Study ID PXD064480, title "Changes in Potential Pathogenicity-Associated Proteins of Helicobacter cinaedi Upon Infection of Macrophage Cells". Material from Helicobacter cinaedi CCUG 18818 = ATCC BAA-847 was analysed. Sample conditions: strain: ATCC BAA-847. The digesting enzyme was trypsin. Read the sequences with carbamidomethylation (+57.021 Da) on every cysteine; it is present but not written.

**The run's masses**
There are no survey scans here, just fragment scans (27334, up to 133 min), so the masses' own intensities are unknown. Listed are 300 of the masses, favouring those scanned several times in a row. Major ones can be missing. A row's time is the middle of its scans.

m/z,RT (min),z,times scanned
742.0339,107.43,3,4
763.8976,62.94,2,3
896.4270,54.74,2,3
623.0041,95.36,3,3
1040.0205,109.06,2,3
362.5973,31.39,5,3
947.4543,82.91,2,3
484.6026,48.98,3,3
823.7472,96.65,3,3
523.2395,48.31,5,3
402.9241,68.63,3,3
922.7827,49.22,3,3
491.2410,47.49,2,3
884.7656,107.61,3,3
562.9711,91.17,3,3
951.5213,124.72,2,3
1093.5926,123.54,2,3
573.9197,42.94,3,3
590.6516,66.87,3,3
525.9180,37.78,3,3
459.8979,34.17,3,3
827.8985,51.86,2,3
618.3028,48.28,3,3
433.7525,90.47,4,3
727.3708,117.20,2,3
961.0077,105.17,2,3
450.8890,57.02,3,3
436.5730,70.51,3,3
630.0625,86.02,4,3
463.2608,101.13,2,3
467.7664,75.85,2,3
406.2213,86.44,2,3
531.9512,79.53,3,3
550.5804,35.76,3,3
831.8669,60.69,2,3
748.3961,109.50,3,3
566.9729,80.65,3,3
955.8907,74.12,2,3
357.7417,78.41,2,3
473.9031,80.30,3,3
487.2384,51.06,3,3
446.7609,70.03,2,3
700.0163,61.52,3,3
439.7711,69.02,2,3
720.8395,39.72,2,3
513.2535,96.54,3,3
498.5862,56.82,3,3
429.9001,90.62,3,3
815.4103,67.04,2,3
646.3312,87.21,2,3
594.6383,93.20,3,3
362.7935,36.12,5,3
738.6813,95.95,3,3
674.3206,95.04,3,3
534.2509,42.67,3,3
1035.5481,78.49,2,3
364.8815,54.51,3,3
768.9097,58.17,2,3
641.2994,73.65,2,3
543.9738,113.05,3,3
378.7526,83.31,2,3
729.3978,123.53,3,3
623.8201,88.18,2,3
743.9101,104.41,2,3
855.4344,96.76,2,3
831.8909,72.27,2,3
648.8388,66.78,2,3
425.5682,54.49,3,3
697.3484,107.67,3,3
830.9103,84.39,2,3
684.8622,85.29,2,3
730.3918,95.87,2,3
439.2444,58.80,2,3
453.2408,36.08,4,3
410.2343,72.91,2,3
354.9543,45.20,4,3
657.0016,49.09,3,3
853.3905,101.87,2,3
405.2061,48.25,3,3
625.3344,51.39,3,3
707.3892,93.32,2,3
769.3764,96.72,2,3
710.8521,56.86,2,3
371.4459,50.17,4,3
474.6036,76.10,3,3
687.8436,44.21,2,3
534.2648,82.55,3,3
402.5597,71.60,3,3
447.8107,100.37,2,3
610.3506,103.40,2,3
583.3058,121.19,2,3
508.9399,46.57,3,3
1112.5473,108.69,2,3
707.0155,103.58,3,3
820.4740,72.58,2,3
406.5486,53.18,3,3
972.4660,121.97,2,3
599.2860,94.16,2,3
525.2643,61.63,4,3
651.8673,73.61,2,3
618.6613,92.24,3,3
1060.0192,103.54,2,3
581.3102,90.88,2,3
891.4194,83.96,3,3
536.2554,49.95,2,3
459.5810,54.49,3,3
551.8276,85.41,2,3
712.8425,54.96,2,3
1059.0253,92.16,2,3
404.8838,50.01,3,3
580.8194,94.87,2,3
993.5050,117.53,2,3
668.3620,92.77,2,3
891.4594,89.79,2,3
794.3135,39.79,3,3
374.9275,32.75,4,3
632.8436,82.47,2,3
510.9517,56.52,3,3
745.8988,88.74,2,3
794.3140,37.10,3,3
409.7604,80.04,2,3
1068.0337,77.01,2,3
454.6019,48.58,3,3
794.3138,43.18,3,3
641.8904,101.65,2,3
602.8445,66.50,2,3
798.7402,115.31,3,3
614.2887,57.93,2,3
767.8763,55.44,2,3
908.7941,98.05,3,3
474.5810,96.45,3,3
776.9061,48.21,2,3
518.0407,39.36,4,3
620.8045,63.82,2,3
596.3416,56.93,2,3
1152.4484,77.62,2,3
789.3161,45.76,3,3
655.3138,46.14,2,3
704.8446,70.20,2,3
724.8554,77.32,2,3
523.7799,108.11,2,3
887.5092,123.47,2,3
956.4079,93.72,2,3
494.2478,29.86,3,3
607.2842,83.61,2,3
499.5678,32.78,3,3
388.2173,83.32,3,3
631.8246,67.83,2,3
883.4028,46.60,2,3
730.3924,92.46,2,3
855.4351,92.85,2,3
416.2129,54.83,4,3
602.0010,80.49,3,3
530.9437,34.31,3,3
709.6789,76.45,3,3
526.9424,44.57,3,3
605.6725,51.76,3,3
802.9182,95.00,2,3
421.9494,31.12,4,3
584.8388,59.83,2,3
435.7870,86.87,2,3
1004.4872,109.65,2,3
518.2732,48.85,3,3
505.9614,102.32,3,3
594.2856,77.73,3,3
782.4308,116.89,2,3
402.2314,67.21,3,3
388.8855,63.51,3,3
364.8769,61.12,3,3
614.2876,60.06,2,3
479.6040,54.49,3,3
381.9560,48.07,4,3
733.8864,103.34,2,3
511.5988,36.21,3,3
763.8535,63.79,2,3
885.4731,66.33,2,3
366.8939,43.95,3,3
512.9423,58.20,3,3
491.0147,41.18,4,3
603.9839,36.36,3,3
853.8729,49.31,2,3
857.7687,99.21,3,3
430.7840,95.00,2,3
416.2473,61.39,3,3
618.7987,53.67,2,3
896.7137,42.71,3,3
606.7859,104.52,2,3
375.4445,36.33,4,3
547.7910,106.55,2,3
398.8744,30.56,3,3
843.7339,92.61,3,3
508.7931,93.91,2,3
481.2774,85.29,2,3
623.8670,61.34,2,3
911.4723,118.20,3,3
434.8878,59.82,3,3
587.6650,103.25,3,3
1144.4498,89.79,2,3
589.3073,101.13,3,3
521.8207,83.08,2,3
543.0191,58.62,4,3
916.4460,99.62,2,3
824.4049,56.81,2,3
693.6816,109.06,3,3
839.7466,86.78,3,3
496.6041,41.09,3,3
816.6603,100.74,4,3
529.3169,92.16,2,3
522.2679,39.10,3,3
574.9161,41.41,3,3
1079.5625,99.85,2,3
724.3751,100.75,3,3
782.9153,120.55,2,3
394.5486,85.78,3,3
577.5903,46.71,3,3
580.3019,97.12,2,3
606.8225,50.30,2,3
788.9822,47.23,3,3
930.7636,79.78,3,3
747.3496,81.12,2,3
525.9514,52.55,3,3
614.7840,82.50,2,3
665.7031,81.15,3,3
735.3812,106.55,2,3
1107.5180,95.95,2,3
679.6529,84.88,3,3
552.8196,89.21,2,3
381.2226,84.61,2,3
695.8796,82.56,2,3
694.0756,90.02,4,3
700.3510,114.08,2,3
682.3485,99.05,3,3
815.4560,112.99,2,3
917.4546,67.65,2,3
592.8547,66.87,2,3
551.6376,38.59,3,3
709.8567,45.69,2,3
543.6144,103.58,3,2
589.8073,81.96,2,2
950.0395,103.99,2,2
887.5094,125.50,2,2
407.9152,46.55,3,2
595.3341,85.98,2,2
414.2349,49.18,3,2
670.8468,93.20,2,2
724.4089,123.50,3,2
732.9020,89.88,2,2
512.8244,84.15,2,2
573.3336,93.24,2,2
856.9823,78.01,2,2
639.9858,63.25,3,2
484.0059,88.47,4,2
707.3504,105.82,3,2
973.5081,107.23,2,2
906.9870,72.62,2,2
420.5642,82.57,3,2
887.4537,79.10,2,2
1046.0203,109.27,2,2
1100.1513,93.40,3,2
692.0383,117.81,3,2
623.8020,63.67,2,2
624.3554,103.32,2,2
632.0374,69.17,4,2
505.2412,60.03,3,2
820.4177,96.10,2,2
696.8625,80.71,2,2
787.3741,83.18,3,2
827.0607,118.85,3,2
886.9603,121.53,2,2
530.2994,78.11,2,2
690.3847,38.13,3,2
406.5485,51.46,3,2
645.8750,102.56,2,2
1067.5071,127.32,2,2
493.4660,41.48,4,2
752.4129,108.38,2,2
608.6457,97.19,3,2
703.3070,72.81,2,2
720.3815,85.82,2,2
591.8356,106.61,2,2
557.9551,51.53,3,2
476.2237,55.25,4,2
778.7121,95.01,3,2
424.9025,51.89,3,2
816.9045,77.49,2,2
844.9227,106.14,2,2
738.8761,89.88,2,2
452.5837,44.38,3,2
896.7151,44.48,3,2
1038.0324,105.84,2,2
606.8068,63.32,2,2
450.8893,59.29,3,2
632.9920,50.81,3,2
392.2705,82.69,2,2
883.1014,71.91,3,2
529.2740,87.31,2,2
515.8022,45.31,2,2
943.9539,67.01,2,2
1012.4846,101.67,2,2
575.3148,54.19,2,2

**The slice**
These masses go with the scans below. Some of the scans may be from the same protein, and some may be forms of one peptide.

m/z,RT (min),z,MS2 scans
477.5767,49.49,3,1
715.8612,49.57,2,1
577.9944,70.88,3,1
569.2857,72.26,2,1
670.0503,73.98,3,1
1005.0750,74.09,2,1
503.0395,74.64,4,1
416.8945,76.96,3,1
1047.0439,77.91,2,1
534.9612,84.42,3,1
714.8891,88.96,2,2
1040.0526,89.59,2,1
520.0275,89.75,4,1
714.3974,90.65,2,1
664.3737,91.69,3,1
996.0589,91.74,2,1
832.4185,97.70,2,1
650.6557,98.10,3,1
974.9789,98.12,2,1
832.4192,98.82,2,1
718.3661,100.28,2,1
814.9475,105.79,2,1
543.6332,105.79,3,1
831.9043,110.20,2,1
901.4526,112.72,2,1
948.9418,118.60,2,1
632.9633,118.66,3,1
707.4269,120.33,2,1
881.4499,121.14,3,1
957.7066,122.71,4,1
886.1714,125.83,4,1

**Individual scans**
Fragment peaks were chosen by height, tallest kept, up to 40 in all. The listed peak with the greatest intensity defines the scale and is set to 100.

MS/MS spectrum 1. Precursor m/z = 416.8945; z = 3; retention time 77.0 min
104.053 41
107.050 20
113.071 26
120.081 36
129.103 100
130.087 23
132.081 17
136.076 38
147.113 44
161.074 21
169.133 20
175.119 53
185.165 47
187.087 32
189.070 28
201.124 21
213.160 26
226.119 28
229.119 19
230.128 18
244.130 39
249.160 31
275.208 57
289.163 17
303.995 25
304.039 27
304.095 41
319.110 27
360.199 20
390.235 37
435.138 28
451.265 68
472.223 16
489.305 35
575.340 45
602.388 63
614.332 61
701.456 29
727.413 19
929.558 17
Leading candidate: MGMDLVIVDKK (99%)
Labelled peaks: 104.053 is immonium M; 129.103 is y1-H2O; 130.087 is y1-NH3; 147.113 is y1; 161.074 is a2; 189.070 is b2; 275.208 is y2; 304.095 is int. GMD; 390.235 is y3; 435.138 is b4; 489.305 is y4; 602.388 is y5; 701.456 is y6

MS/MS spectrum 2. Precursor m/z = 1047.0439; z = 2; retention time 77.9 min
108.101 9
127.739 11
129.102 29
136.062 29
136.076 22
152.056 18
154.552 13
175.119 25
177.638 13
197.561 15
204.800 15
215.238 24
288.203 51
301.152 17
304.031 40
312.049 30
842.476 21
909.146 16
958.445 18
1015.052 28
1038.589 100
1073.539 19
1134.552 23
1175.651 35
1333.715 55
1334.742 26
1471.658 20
Leading candidate: GANSVM[Oxidation]ALGTHPVLSGPAIER (90%)
Labelled peaks: 175.119 is y1; 301.152 is int. NSV; 842.476 is y8; 1038.589 is y10; 1134.552 is b12-H2O; 1175.651 is y11; 1333.715 is y13

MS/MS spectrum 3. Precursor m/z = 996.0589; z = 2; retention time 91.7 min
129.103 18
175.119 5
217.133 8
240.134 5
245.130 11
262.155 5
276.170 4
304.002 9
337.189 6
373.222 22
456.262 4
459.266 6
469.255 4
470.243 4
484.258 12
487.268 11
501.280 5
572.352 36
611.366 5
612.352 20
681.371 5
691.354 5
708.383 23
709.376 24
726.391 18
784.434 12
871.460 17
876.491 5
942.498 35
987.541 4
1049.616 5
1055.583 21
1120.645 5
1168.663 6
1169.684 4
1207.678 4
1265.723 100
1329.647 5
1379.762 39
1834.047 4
Leading candidate: [Gln->pyro-Glu]-QKPFKNPIIASPDIGGVAR (99%)
Labelled peaks: 175.119 is y1; 217.133 is int. PF-CO; 240.134 is b2; 245.130 is int. PF; 276.170 is int. FK; 337.189 is b3; 373.222 is int. KPF; 456.262 is a4; 459.266 is y5; 484.258 is b4; 487.268 is int. PFKN; 572.352 is y6; 612.352 is b5; 681.371 is y14-H2O^2; 708.383 is b6-H2O; 709.376 is b6-NH3; 726.391 is b6; 784.434 is y8; 871.460 is y9; 876.491 is y17^2; 942.498 is y10; 987.541 is parent-NH3^2; 1049.616 is b9; 1055.583 is y11; 1120.645 is b10; 1168.663 is y12; 1207.678 is b11; 1265.723 is y13; 1379.762 is y14

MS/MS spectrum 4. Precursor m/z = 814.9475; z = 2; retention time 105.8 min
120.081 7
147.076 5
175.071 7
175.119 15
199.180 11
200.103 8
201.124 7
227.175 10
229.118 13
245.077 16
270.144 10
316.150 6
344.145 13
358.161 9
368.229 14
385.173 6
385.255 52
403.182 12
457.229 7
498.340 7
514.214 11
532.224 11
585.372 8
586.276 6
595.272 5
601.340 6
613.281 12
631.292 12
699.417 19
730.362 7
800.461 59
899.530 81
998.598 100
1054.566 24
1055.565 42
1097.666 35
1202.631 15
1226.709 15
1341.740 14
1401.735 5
Leading candidate: SSLDEVVVTNSIPLR (99%)
Labelled peaks: 147.076 is a2; 175.071 is b2; 175.119 is y1; 201.124 is int. SL; 229.118 is int. LD; 245.077 is int. DE; 270.144 is b3-H2O; 316.150 is int. SLD; 344.145 is int. DEV; 358.161 is int. LDE; 368.229 is y3-NH3; 385.173 is b4-H2O; 385.255 is y3; 403.182 is b4; 457.229 is int. LDEV; 498.340 is y4; 514.214 is b5-H2O; 532.224 is b5; 585.372 is y5; 613.281 is b6-H2O; 631.292 is b6; 699.417 is y6; 730.362 is b7; 800.461 is y7; 899.530 is y8; 998.598 is y9; 1097.666 is y10; 1226.709 is y11; 1341.740 is y12

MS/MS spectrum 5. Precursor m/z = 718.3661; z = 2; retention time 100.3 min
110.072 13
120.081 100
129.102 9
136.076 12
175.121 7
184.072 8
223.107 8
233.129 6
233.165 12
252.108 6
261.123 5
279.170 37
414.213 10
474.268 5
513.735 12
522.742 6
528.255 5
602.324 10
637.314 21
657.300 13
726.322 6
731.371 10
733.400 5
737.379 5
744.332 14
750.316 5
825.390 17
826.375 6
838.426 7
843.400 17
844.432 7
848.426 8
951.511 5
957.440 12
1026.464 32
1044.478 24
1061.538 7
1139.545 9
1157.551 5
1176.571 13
Leading candidate: IYHNESVNSLFI (99%)
Labelled peaks: 110.072 is immonium H; 120.081 is immonium F; 136.076 is immonium Y; 252.108 is int. HN; 279.170 is y2; 414.213 is b3; 513.735 is b9-H2O^2; 522.742 is b9^2; 528.255 is b4; 657.300 is b5; 726.322 is b6-H2O; 744.332 is b6; 825.390 is b7-H2O; 826.375 is b7-NH3; 843.400 is b7; 957.440 is b8; 1026.464 is b9-H2O; 1044.478 is b9; 1139.545 is b10-H2O; 1157.551 is b10

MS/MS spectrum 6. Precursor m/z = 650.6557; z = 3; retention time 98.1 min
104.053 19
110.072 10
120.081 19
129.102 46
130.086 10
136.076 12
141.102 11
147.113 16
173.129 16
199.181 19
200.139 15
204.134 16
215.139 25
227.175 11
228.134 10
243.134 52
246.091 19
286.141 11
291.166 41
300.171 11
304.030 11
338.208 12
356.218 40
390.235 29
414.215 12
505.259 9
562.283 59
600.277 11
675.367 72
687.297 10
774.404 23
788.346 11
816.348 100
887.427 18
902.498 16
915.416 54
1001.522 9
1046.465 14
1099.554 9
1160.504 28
Leading candidate: ERANESEVMNIIGDVSGK picked at isotope +2 (99%)
Labelled peaks: 104.053 is immonium M; 129.102 is y1-H2O; 130.086 is y1-NH3; 147.113 is y1; 199.181 is int. II-CO; 200.139 is int. NI-CO; 204.134 is y2; 227.175 is int. II; 228.134 is int. NI; 246.091 is int. MN; 286.141 is int. IGD; 291.166 is y3; 390.235 is y4; 505.259 is y5; 562.283 is y6; 600.277 is b5; 675.367 is y7; 687.297 is b6; 816.348 is b7; 887.427 is a8; 902.498 is y9; 915.416 is b8; 1046.465 is b9; 1160.504 is b10

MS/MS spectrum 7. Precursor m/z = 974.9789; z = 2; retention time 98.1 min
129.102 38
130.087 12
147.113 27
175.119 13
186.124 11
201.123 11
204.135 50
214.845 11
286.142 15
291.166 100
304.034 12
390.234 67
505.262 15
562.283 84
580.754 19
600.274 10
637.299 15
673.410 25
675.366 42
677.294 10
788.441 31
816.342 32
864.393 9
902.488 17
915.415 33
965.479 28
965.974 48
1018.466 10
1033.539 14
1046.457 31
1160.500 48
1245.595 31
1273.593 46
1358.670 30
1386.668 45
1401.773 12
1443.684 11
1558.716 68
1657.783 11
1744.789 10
Leading candidate: ERANESEVMNIIGDVSGK picked at isotope +1 (99%)
Labelled peaks: 129.102 is y1-H2O; 130.087 is y1-NH3; 147.113 is y1; 186.124 is y2-H2O; 204.135 is y2; 286.142 is int. IGD; 291.166 is y3; 390.234 is y4; 505.262 is y5; 562.283 is y6; 580.754 is b10^2; 600.274 is b5; 637.299 is b11^2; 675.366 is y7; 816.342 is b7; 864.393 is b16-NH3^2; 902.488 is y9; 915.415 is b8; 965.479 is parent-H2O^2; 965.974 is parent-H2O^2+i; 1018.466 is a9; 1033.539 is y10; 1046.457 is b9; 1160.500 is b10; 1245.595 is a11; 1273.593 is b11; 1358.670 is a12; 1386.668 is b12; 1443.684 is b13; 1558.716 is b14; 1657.783 is b15

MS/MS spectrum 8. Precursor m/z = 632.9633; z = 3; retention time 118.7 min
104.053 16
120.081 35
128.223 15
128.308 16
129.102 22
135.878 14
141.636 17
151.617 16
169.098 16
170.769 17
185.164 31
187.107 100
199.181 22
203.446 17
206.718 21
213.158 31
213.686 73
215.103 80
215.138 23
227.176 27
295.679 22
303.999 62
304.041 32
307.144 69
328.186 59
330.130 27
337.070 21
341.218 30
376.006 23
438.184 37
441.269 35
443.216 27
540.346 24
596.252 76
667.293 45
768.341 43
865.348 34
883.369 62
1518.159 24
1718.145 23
Leading candidate: DVILVDDMIDTAGTMCK (99%)
Labelled peaks: 104.053 is immonium M; 129.102 is y1-H2O; 185.164 is int. VI-CO; 187.107 is a2; 199.181 is int. IL-CO; 213.158 is int. VI; 215.103 is b2; 227.176 is int. IL; 307.144 is y2; 328.186 is b3; 330.130 is int. VDD; 438.184 is y3; 441.269 is b4; 443.216 is int. LVDD; 540.346 is b5; 596.252 is y5; 667.293 is y6; 768.341 is y7; 865.348 is y8-H2O; 883.369 is y8

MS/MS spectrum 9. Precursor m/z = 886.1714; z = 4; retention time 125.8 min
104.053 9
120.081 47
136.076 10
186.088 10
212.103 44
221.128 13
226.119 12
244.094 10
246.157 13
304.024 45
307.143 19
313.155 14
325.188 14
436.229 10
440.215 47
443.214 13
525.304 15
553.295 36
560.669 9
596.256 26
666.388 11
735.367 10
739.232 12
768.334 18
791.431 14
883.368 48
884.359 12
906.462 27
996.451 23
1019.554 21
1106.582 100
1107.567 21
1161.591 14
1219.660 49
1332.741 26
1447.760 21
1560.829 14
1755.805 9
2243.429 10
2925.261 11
Leading candidate: ANESEVMNIIGDVSGKDVILVDDMIDTAGTMCK picked at isotope +1 (60%)
Labelled peaks: 104.053 is immonium M; 186.088 is b2; 307.143 is y2; 596.256 is y5; 768.334 is y7; 883.368 is y8; 996.451 is y9

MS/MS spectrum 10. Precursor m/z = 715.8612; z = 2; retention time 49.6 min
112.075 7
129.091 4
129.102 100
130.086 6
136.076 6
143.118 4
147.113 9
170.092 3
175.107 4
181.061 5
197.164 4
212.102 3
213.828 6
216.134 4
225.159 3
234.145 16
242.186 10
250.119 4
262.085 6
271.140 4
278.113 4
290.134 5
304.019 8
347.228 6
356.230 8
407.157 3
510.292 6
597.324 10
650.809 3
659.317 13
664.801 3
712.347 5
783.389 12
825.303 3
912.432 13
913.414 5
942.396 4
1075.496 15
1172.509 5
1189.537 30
Leading candidate: LKNYEADSYLSK (99%)
Labelled peaks: 129.102 is y1-H2O; 130.086 is y1-NH3; 136.076 is immonium Y; 147.113 is y1; 216.134 is y2-H2O; 225.159 is b2-NH3; 234.145 is y2; 242.186 is b2; 250.119 is int. NY-CO; 278.113 is int. NY; 347.228 is y3; 356.230 is b3; 407.157 is int. NYE; 510.292 is y4; 597.324 is y5; 650.809 is y11-NH3^2; 659.317 is y11^2; 712.347 is y6; 783.389 is y7; 912.432 is y8; 1075.496 is y9; 1172.509 is y10-NH3; 1189.537 is y10

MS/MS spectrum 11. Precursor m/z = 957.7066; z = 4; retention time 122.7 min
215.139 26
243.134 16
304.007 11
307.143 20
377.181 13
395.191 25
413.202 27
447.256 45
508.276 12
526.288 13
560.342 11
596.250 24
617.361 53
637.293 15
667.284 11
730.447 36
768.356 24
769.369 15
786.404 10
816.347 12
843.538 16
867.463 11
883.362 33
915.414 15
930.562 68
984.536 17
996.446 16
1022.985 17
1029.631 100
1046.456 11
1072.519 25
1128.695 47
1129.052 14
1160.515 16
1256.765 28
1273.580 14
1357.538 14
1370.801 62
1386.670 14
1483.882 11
Leading candidate: ERANESEVMNIIGDVSGKDVILVDDMIDTAGTMCK picked at isotope +2 (90%)
Labelled peaks: 307.143 is y2; 596.250 is y5; 637.293 is b11^2; 667.284 is y6; 816.347 is b7; 883.362 is y8; 915.414 is b8; 996.446 is y9; 1022.985 is b19^2; 1046.456 is b9; 1072.519 is b20^2; 1129.052 is b21^2; 1273.580 is b11; 1357.538 is y12; 1386.670 is b12

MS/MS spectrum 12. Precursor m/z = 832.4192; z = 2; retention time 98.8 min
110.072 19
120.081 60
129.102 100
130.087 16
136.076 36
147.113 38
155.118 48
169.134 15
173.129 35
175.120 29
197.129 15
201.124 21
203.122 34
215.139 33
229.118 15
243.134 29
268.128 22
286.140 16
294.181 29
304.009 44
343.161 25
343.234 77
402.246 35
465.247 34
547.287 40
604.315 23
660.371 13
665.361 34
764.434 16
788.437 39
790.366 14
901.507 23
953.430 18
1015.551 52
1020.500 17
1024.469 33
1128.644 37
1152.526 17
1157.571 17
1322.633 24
Leading candidate: FSDGEINIQIGESVR (99%)
Labelled peaks: 120.081 is immonium F; 175.120 is y1; 547.287 is y5; 660.371 is y6; 788.437 is y7; 901.507 is y8; 1015.551 is y9; 1128.644 is y10

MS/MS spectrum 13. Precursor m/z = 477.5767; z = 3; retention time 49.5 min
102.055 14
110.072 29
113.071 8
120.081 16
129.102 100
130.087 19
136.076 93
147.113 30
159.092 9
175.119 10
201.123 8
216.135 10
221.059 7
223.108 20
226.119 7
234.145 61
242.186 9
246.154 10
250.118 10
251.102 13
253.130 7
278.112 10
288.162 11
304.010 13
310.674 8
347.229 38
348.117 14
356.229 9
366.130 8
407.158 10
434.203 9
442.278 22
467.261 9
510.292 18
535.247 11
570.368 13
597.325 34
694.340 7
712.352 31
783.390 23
Same neutral mass as scan 10, at another charge and at about the same time. Recurring here: scan 10's b3, y1, y2, y3, y4, y5, y6 and y7.
Leading candidate: LKNYEADSYLSK (99%)
Labelled peaks: 102.055 is immonium E; 129.102 is y1-H2O; 130.087 is y1-NH3; 136.076 is immonium Y; 147.113 is y1; 201.123 is int. LS; 216.135 is y2-H2O; 223.108 is int. SY-CO; 234.145 is y2; 242.186 is b2; 250.118 is int. NY-CO; 251.102 is int. SY; 278.112 is int. NY; 347.229 is y3; 348.117 is int. DSY-H2O; 356.229 is b3; 366.130 is int. DSY; 407.158 is int. NYE; 510.292 is y4; 535.247 is int. KNYE; 597.325 is y5; 694.340 is y6-H2O; 712.352 is y6; 783.390 is y7

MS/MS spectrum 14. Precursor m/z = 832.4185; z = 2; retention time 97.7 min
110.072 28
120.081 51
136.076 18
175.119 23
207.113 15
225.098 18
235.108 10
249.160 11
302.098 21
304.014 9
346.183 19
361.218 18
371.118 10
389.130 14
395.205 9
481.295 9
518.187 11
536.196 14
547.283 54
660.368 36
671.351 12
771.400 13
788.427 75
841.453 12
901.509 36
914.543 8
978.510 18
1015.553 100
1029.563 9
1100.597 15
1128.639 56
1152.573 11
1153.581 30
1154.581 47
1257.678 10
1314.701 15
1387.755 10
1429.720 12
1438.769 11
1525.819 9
The same precursor as scan 12. Recurring here: scan 12's y1, y5, y6, y7, y8, y9 and y10.
Leading candidate: FSDGEINIQIGESVR (99%)
Labelled peaks: 120.081 is immonium F; 175.119 is y1; 207.113 is a2; 235.108 is b2; 302.098 is int. DGE; 361.218 is y3; 389.130 is int. SDGE; 518.187 is b5-H2O; 536.196 is b5; 547.283 is y5; 660.368 is y6; 771.400 is y7-NH3; 788.427 is y7; 901.509 is y8; 1015.553 is y9; 1128.639 is y10; 1257.678 is y11; 1314.701 is y12; 1429.720 is y13

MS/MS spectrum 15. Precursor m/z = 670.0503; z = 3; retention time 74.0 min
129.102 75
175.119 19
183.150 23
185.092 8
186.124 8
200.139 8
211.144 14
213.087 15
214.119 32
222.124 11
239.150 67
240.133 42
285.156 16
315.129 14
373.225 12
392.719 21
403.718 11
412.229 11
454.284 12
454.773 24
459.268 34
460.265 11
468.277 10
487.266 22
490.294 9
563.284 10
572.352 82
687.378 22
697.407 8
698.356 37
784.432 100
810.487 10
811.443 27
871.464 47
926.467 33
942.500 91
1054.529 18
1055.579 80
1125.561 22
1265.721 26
Against scan 3, the neutral mass is about 17.03 Da heavier. Shared peaks include that scan's y1, y5, y6, y8, y9, y10, y11 and y13.
Leading candidate: QKPFKNPIIASPDIGGVAR (99%)
Labelled peaks: 175.119 is y1; 183.150 is int. PI-CO; 185.092 is int. SP; 211.144 is int. PI; 213.087 is int. PD; 214.119 is int. GGV; 239.150 is b2-H2O; 240.133 is b2-NH3; 285.156 is int. GGVA; 373.225 is int. KPF; 392.719 is y8^2; 412.229 is b7-NH3^2; 459.268 is y5; 468.277 is b8-H2O^2; 487.266 is int. PFKN; 572.352 is y6; 687.378 is y7; 697.407 is int. PFKNPI; 784.432 is y8; 871.464 is y9; 942.500 is y10; 1055.579 is y11; 1265.721 is y13

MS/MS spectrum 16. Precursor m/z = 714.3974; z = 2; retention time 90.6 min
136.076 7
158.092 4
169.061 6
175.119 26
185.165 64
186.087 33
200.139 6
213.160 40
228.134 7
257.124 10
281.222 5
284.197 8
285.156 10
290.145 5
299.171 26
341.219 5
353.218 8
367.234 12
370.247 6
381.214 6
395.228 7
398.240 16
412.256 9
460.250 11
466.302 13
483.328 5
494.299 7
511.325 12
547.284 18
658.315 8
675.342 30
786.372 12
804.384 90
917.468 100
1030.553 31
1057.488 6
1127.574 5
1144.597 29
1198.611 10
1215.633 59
Leading candidate: LVANLIEQSGIDR (99%)
Labelled peaks: 158.092 is y1-NH3; 175.119 is y1; 185.165 is a2; 186.087 is int. AN; 200.139 is int. NL-CO; 213.160 is b2; 228.134 is int. NL; 284.197 is b3; 285.156 is int. VAN; 290.145 is y2; 299.171 is int. ANL; 341.219 is int. NLI; 370.247 is a4; 381.214 is b4-NH3; 398.240 is b4; 412.256 is int. ANLI; 460.250 is y4; 483.328 is a5; 494.299 is b5-NH3; 511.325 is b5; 547.284 is y5; 658.315 is y6-NH3; 675.342 is y6; 786.372 is y7-H2O; 804.384 is y7; 917.468 is y8; 1030.553 is y9; 1127.574 is y10-NH3; 1144.597 is y10; 1198.611 is y11-NH3; 1215.633 is y11

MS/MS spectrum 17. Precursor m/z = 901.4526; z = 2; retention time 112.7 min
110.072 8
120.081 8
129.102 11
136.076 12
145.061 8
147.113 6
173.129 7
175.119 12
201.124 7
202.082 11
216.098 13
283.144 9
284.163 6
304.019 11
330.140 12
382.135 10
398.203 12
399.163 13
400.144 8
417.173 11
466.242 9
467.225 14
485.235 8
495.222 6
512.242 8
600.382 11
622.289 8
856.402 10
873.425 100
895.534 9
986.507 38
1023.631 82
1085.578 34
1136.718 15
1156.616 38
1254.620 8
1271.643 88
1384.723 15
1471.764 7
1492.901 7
Leading candidate: SGANSIN[Deamidated]AVIPYFGYAR picked at isotope +1 (90%)
Labelled peaks: 120.081 is immonium F; 136.076 is immonium Y; 145.061 is b2; 173.129 is int. SI-CO; 175.119 is y1; 201.124 is int. SI; 202.082 is int. NS; 216.098 is b3; 330.140 is b4; 399.163 is b5-H2O; 400.144 is b5-NH3; 417.173 is b5; 466.242 is y4; 512.242 is b6-H2O; 856.402 is y7-NH3; 873.425 is y7; 986.507 is y8; 1085.578 is y9; 1156.616 is y10; 1254.620 is y11-NH3; 1271.643 is y11; 1384.723 is y12; 1471.764 is y13

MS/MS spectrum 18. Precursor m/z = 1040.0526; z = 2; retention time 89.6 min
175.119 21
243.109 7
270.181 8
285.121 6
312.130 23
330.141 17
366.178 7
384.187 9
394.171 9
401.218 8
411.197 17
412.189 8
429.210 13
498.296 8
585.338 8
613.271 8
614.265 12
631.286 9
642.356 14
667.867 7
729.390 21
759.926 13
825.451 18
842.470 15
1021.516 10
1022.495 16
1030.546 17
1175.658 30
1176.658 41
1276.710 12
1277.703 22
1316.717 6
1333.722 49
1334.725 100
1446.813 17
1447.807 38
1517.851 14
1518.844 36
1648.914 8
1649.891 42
Leading candidate: GANSVMALGTHPVLSGPAIER picked at isotope +2 (99%)
Labelled peaks: 175.119 is y1; 243.109 is b3; 312.130 is b4-H2O; 330.141 is b4; 401.218 is a5; 411.197 is b5-H2O; 412.189 is b5-NH3; 429.210 is b5; 585.338 is y5; 613.271 is b7-H2O; 614.265 is b7-NH3; 631.286 is b7; 642.356 is y6; 729.390 is y7; 825.451 is y8-NH3; 842.470 is y8; 1030.546 is parent-NH3^2; 1175.658 is y11; 1176.658 is y11+i; 1276.710 is y12; 1277.703 is y12+i; 1316.717 is y13-NH3; 1333.722 is y13; 1334.725 is y13+i; 1446.813 is y14; 1447.807 is y14+i; 1517.851 is y15; 1518.844 is y15+i; 1648.914 is y16

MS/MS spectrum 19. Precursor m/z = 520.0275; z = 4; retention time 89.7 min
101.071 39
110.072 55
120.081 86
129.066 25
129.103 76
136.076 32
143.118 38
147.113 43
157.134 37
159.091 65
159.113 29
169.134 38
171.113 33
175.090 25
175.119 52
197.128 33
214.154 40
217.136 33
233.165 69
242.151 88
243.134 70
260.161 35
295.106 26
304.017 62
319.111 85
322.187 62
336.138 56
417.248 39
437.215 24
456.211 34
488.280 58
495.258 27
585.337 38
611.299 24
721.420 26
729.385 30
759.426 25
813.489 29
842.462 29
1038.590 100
Relative to scan 2, the neutral mass is about 15.99 Da lighter. Shared peaks include scan 2's y1, y8 and y10.
Leading candidate: GANSVMALGTHPVLSGPAIER (90%)
Labelled peaks: 101.071 is a2; 110.072 is immonium H; 129.066 is b2; 175.119 is y1; 242.151 is int. ALG; 417.248 is y3; 488.280 is y4; 585.337 is y5; 729.385 is y7; 759.426 is y15^2; 842.462 is y8; 1038.590 is y10

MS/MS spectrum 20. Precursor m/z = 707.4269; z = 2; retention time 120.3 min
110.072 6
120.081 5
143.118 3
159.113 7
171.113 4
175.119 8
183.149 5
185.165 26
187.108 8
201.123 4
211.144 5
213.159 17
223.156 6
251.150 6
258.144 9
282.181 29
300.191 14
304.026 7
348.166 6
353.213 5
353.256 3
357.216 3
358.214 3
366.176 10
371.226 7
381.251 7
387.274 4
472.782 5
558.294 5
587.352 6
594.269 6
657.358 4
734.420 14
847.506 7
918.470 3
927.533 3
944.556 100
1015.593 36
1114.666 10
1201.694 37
Leading candidate: VLSVAPLFAEVIR (99%)
Labelled peaks: 120.081 is immonium F; 143.118 is int. VA-CO; 159.113 is int. SV-CO; 171.113 is int. VA; 175.119 is y1; 183.149 is int. PL-CO; 185.165 is a2; 187.108 is int. SV; 201.123 is int. LS; 211.144 is int. PL; 213.159 is b2; 258.144 is int. SVA; 282.181 is b3-H2O; 300.191 is b3; 358.214 is int. PLF; 371.226 is int. LSVA; 381.251 is b4-H2O; 387.274 is y3; 472.782 is y8^2; 558.294 is int. PLFAE; 587.352 is y5; 657.358 is int. PLFAEV; 734.420 is y6; 847.506 is y7; 927.533 is y8-NH3; 944.556 is y8; 1015.593 is y9; 1114.666 is y10; 1201.694 is y11

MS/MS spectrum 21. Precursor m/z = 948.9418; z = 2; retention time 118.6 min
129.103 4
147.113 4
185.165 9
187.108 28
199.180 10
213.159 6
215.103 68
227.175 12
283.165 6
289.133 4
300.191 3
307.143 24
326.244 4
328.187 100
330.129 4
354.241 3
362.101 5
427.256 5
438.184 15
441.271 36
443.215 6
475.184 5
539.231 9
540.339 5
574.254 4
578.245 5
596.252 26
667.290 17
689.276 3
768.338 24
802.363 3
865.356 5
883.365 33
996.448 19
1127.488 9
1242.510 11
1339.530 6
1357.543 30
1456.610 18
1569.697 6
The same neutral mass as scan 8, at another charge and at about the same time. Recurring here: that scan's b4, b5, y2, y3, y5, y6, y7 and y8.
Leading candidate: DVILVDDMIDTAGTMCK (99%)
Labelled peaks: 129.103 is y1-H2O; 147.113 is y1; 185.165 is int. VI-CO; 187.108 is a2; 199.180 is int. IL-CO; 213.159 is int. VI; 215.103 is b2; 227.175 is int. IL; 289.133 is y2-H2O; 300.191 is a3; 307.143 is y2; 326.244 is int. VIL; 328.187 is b3; 330.129 is int. VDD; 362.101 is int. DDM; 438.184 is y3; 441.271 is b4; 443.215 is int. LVDD; 475.184 is int. DDMI; 539.231 is y4; 540.339 is b5; 578.245 is y5-H2O; 596.252 is y5; 667.290 is y6; 768.338 is y7; 865.356 is y8-H2O; 883.365 is y8; 996.448 is y9; 1127.488 is y10; 1242.510 is y11; 1339.530 is y12-H2O; 1357.543 is y12; 1456.610 is y13; 1569.697 is y14

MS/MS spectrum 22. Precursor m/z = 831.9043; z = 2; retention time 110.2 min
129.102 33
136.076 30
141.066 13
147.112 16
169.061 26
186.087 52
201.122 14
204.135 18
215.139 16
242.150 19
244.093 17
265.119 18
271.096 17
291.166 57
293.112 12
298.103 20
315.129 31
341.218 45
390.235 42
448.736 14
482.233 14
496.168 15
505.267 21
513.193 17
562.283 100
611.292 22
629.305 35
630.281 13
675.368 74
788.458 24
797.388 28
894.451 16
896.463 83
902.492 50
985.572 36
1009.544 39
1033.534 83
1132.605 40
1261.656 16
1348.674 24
Leading candidate: ANESEVMNIIGDVSGK (99%)
Labelled peaks: 129.102 is y1-H2O; 147.112 is y1; 169.061 is b2-NH3; 186.087 is b2; 204.135 is y2; 244.093 is int. NE; 291.166 is y3; 298.103 is b3-NH3; 315.129 is b3; 341.218 is int. NII; 390.235 is y4; 505.267 is y5; 513.193 is b5-H2O; 562.283 is y6; 630.281 is b6; 675.368 is y7; 788.458 is y8; 902.492 is y9; 1033.534 is y10; 1132.605 is y11; 1261.656 is y12; 1348.674 is y13

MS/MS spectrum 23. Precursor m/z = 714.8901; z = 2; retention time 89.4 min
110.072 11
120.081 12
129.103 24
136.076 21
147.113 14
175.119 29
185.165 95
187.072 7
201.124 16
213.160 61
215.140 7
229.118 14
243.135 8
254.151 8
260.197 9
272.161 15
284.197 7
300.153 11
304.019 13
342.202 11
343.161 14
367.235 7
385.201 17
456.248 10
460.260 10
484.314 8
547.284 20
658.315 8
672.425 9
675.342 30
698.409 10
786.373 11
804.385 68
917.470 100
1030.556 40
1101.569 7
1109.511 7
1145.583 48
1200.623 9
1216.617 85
Against scan 16, this peptide measures about 0.99 Da heavier. The peaks in common include scan 16's b2, b3, y1, y5, y6, y7, y8 and y9. Moved by the same mass: that scan's y10 to 1145.583, y11 to 1216.617.
Leading candidate: LVAN[Deamidated]LIEQSGIDR (99%)
Labelled peaks: 175.119 is y1; 185.165 is a2; 187.072 is int. AN[Deamidated]; 201.124 is int. N[Deamidated]L-CO; 213.160 is b2; 215.140 is int. IE-CO; 229.118 is int. N[Deamidated]L; 243.135 is int. IE; 284.197 is b3; 300.153 is int. AN[Deamidated]L; 342.202 is int. N[Deamidated]LI; 547.284 is y5; 658.315 is y6-NH3; 675.342 is y6; 786.373 is y7-H2O; 804.385 is y7; 917.470 is y8; 1030.556 is y9; 1145.583 is y10; 1216.617 is y11

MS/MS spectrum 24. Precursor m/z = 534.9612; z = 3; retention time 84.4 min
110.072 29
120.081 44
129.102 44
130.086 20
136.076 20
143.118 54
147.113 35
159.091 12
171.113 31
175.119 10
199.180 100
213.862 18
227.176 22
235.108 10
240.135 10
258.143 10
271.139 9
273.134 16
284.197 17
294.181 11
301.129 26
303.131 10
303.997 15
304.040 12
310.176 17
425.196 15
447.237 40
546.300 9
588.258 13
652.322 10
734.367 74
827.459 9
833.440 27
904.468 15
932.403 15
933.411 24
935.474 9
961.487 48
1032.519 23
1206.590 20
Leading candidate: IIGISSAGAVGMVHYK (99%)
Labelled peaks: 110.072 is immonium H; 129.102 is y1-H2O; 130.086 is y1-NH3; 136.076 is immonium Y; 143.118 is int. IG-CO; 147.113 is y1; 171.113 is int. IG; 199.180 is a2; 227.176 is b2; 240.135 is int. GIS-H2O; 258.143 is int. GIS; 273.134 is int. HY-CO; 284.197 is b3; 301.129 is int. HY; 303.131 is int. SSAG; 310.176 is y2; 425.196 is int. GMVH; 447.237 is y3; 546.300 is y4; 734.367 is y6; 833.440 is y7; 904.468 is y8; 961.487 is y9; 1032.519 is y10; 1206.590 is y12

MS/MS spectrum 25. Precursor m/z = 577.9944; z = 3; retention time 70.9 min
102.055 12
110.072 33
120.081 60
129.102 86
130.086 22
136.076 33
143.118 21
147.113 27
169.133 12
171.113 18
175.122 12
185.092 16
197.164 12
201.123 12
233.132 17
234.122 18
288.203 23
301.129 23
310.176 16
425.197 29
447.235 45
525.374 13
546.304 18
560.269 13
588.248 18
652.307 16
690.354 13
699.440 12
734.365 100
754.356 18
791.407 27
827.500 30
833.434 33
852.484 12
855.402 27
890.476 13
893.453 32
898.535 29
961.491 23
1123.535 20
Leading candidate: KIIGISSAGAVGMVHYK picked at isotope +1 (99%)
Labelled peaks: 110.072 is immonium H; 129.102 is y1-H2O; 130.086 is y1-NH3; 136.076 is immonium Y; 143.118 is int. IG-CO; 147.113 is y1; 169.133 is b3-H2O^2; 171.113 is int. IG; 201.123 is int. IS; 301.129 is int. HY; 310.176 is y2; 425.197 is int. GMVH; 447.235 is y3; 525.374 is b5; 546.304 is y4; 699.440 is b7; 734.365 is y6; 827.500 is b9; 833.434 is y7; 898.535 is b10; 961.491 is y9

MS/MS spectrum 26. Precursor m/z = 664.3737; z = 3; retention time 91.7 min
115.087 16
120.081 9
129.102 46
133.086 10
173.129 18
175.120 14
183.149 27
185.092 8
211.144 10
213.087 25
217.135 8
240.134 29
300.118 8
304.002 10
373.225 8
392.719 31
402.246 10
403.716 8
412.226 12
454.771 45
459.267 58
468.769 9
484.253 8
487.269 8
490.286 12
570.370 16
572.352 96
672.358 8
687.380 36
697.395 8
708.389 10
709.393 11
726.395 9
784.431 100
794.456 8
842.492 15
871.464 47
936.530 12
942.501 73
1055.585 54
The same neutral mass as scan 3, at another charge and at about the same time. The peaks in common include scan 3's b6, y1, y5, y6, y8, y9, y10 and y11.
Leading candidate: [Gln->pyro-Glu]-QKPFKNPIIASPDIGGVAR (99%)
Labelled peaks: 120.081 is immonium F; 175.120 is y1; 183.149 is int. PI-CO; 185.092 is int. SP; 211.144 is int. PI; 213.087 is int. PD; 240.134 is b2; 300.118 is int. SPD; 373.225 is int. KPF; 392.719 is y8^2; 402.246 is y4; 403.716 is b7-NH3^2; 412.226 is b7^2; 459.267 is y5; 468.769 is b8^2; 484.253 is b4; 487.269 is int. PFKN; 572.352 is y6; 687.380 is y7; 708.389 is b6-H2O; 726.395 is b6; 784.431 is y8; 871.464 is y9; 936.530 is b8; 942.501 is y10; 1055.585 is y11

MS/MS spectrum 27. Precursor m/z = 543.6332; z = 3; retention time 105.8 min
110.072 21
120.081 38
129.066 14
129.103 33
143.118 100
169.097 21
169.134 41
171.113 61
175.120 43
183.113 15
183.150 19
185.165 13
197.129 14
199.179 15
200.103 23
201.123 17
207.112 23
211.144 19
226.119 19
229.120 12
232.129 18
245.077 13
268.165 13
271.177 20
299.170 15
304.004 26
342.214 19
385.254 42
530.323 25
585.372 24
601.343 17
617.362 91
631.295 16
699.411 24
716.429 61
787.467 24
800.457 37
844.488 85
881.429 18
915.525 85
Same neutral mass as scan 4, at another charge and at about the same time. Recurring here: that scan's b6, y1, y3, y5, y6 and y7.
Leading candidate: SSLDEVVVTNSIPLR (90%)
Labelled peaks: 175.120 is y1; 271.177 is y2-NH3; 385.254 is y3; 585.372 is y5; 631.295 is b6; 699.411 is y6; 800.457 is y7

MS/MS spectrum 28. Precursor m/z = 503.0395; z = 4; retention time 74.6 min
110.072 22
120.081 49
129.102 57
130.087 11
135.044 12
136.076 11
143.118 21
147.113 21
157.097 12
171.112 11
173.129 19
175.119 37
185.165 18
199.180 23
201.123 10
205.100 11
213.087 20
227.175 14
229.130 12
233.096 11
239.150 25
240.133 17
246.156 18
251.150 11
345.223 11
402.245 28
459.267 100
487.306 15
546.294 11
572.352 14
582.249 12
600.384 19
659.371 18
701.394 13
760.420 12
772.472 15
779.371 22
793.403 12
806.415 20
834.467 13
Leading candidate: QKPFKNPIIASPDIGGVAR picked at isotope +1 (90%)
Labelled peaks: 120.081 is b2-H2O^2; 175.119 is y1; 229.130 is y2-NH3; 239.150 is b2-H2O; 240.133 is b2-NH3; 246.156 is y2; 345.223 is y3; 402.245 is y4; 459.267 is y5; 572.352 is y6

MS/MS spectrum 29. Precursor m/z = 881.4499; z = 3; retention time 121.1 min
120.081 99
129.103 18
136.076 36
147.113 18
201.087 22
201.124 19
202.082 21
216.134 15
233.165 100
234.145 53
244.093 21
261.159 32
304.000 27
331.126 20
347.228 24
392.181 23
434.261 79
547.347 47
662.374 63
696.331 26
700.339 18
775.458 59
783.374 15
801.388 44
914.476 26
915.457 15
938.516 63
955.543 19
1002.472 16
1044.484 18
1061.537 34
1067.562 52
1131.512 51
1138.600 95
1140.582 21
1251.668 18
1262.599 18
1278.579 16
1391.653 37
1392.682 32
Leading candidate: IFSGSAHTLFSNELAEYLDISLSK (99%)
Labelled peaks: 120.081 is immonium F; 129.103 is y1-H2O; 136.076 is immonium Y; 147.113 is y1; 201.087 is int. AE; 201.124 is int. IS; 202.082 is int. SN; 216.134 is y2-H2O; 233.165 is a2; 234.145 is y2; 244.093 is int. NE; 261.159 is b2; 331.126 is int. SNE; 347.228 is y3; 392.181 is int. YLD; 434.261 is y4; 547.347 is y5; 662.374 is y6; 696.331 is b13^2; 700.339 is b7; 775.458 is y7; 783.374 is b8-H2O; 801.388 is b8; 914.476 is b9; 938.516 is y8; 1061.537 is b10; 1067.562 is y9; 1138.600 is y10; 1251.668 is y11; 1262.599 is b12; 1391.653 is b13

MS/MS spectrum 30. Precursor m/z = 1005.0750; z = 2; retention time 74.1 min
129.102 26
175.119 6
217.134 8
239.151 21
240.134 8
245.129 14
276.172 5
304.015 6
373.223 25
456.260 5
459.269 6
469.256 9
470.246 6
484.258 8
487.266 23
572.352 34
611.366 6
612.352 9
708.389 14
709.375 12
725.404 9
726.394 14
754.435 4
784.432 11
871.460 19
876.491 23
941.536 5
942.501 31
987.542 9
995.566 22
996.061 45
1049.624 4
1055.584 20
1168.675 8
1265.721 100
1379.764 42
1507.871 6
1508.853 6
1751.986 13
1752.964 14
Leading candidate: QKPFKNPIIASPDIGGVAR picked at isotope +1 (99%)
Labelled peaks: 175.119 is y1; 217.134 is int. PF-CO; 239.151 is b2-H2O; 240.134 is b2-NH3; 245.129 is int. PF; 276.172 is int. FK; 373.223 is int. KPF; 459.269 is y5; 484.258 is b4-NH3; 487.266 is int. PFKN; 572.352 is y6; 611.366 is b5-H2O; 612.352 is b5-NH3; 725.404 is b6-H2O; 726.394 is b6-NH3; 754.435 is y15^2; 784.432 is y8; 871.460 is y9; 876.491 is y17^2; 942.501 is y10; 995.566 is parent-H2O^2; 996.061 is parent-NH3^2; 1049.624 is b9-NH3; 1055.584 is y11; 1168.675 is y12; 1265.721 is y13; 1379.764 is y14; 1507.871 is y15; 1751.986 is y17

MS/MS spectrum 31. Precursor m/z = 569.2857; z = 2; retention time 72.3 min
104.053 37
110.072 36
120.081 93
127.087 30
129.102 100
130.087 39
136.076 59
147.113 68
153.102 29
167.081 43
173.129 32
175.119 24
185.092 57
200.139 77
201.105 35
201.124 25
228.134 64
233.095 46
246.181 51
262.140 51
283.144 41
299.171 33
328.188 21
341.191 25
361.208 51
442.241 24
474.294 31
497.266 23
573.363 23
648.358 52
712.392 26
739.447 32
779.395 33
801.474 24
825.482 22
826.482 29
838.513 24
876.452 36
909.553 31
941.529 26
Leading candidate: MGM[Oxidation]DLVIVDK picked at isotope +1 (60%); else M[Oxidation]GMDLVIVDK picked at isotope +1 (30%)
Labelled peaks (top candidate): 104.053 is immonium M; 129.102 is y1-H2O; 130.087 is y1-NH3; 147.113 is y1; 262.140 is y2; 328.188 is int. DLV; 361.208 is y3; 474.294 is y4; 573.363 is y5; 801.474 is y7; 941.529 is y9-CH4SO

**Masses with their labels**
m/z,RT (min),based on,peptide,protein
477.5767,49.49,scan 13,LKNYEADSYLSK,rseP
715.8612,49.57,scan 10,LKNYEADSYLSK,rseP
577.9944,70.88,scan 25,KIIGISSAGAVGMVHYK picked at isotope +1,rseP
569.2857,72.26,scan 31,MGM[Oxidation]DLVIVDK picked at isotope +1 (site uncertain),prsA
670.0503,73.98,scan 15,QKPFKNPIIASPDIGGVAR,prsA
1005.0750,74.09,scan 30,QKPFKNPIIASPDIGGVAR picked at isotope +1,prsA
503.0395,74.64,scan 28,QKPFKNPIIASPDIGGVAR picked at isotope +1,prsA
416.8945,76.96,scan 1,MGMDLVIVDKK,prsA
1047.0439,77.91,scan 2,GANSVM[Oxidation]ALGTHPVLSGPAIER,prsA
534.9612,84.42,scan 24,IIGISSAGAVGMVHYK,rseP
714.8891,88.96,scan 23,LVAN[Deamidated]LIEQSGIDR,prsA
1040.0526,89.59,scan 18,GANSVMALGTHPVLSGPAIER picked at isotope +2,prsA
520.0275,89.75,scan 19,GANSVMALGTHPVLSGPAIER,prsA
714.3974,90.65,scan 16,LVANLIEQSGIDR,prsA
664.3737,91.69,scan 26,[Gln->pyro-Glu]-QKPFKNPIIASPDIGGVAR,prsA
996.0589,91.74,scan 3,[Gln->pyro-Glu]-QKPFKNPIIASPDIGGVAR,prsA
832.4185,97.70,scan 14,FSDGEINIQIGESVR,prsA
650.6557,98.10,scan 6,ERANESEVMNIIGDVSGK picked at isotope +2,prsA
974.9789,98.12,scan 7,ERANESEVMNIIGDVSGK picked at isotope +1,prsA
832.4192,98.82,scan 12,FSDGEINIQIGESVR,prsA
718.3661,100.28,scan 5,IYHNESVNSLFI,prsA
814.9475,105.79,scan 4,SSLDEVVVTNSIPLR,prsA
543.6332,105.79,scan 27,SSLDEVVVTNSIPLR,prsA
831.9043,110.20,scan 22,ANESEVMNIIGDVSGK,prsA
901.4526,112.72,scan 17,SGANSIN[Deamidated]AVIPYFGYAR picked at isotope +1,prsA
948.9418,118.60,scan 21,DVILVDDMIDTAGTMCK,prsA
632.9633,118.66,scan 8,DVILVDDMIDTAGTMCK,prsA
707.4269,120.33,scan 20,VLSVAPLFAEVIR,prsA
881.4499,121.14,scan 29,IFSGSAHTLFSNELAEYLDISLSK,prsA
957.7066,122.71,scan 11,ERANESEVMNIIGDVSGKDVILVDDMIDTAGTMCK picked at isotope +2,prsA
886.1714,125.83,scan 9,ANESEVMNIIGDVSGKDVILVDDMIDTAGTMCK picked at isotope +1 (uncertain),"prsA, if the peptide is right"

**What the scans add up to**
- Scans 1, 2, 3, 4, 5, 6, 7, 8, 11, 12, 14, 15, 16, 17, 18, 19, 20, 21, 22, 23, 26, 27, 28, 29, 30 and 31: 15 peptides of Ribose-phosphate pyrophosphokinase (prsA, A0AAI8MN56). These scans cover residues 6-29, 35-49, 80-96, 111-123, 157-175, 183-193, 195-229, 238-258, 262-276, 284-296 and 298-309 of its 309 residues. Scan 9 may belong here too.
- Scans 10, 13, 24 and 25: 3 peptides of Zinc metalloprotease (rseP, A0AAI8MM52). These scans cover residues 76-87 and 208-224 of its 354 residues.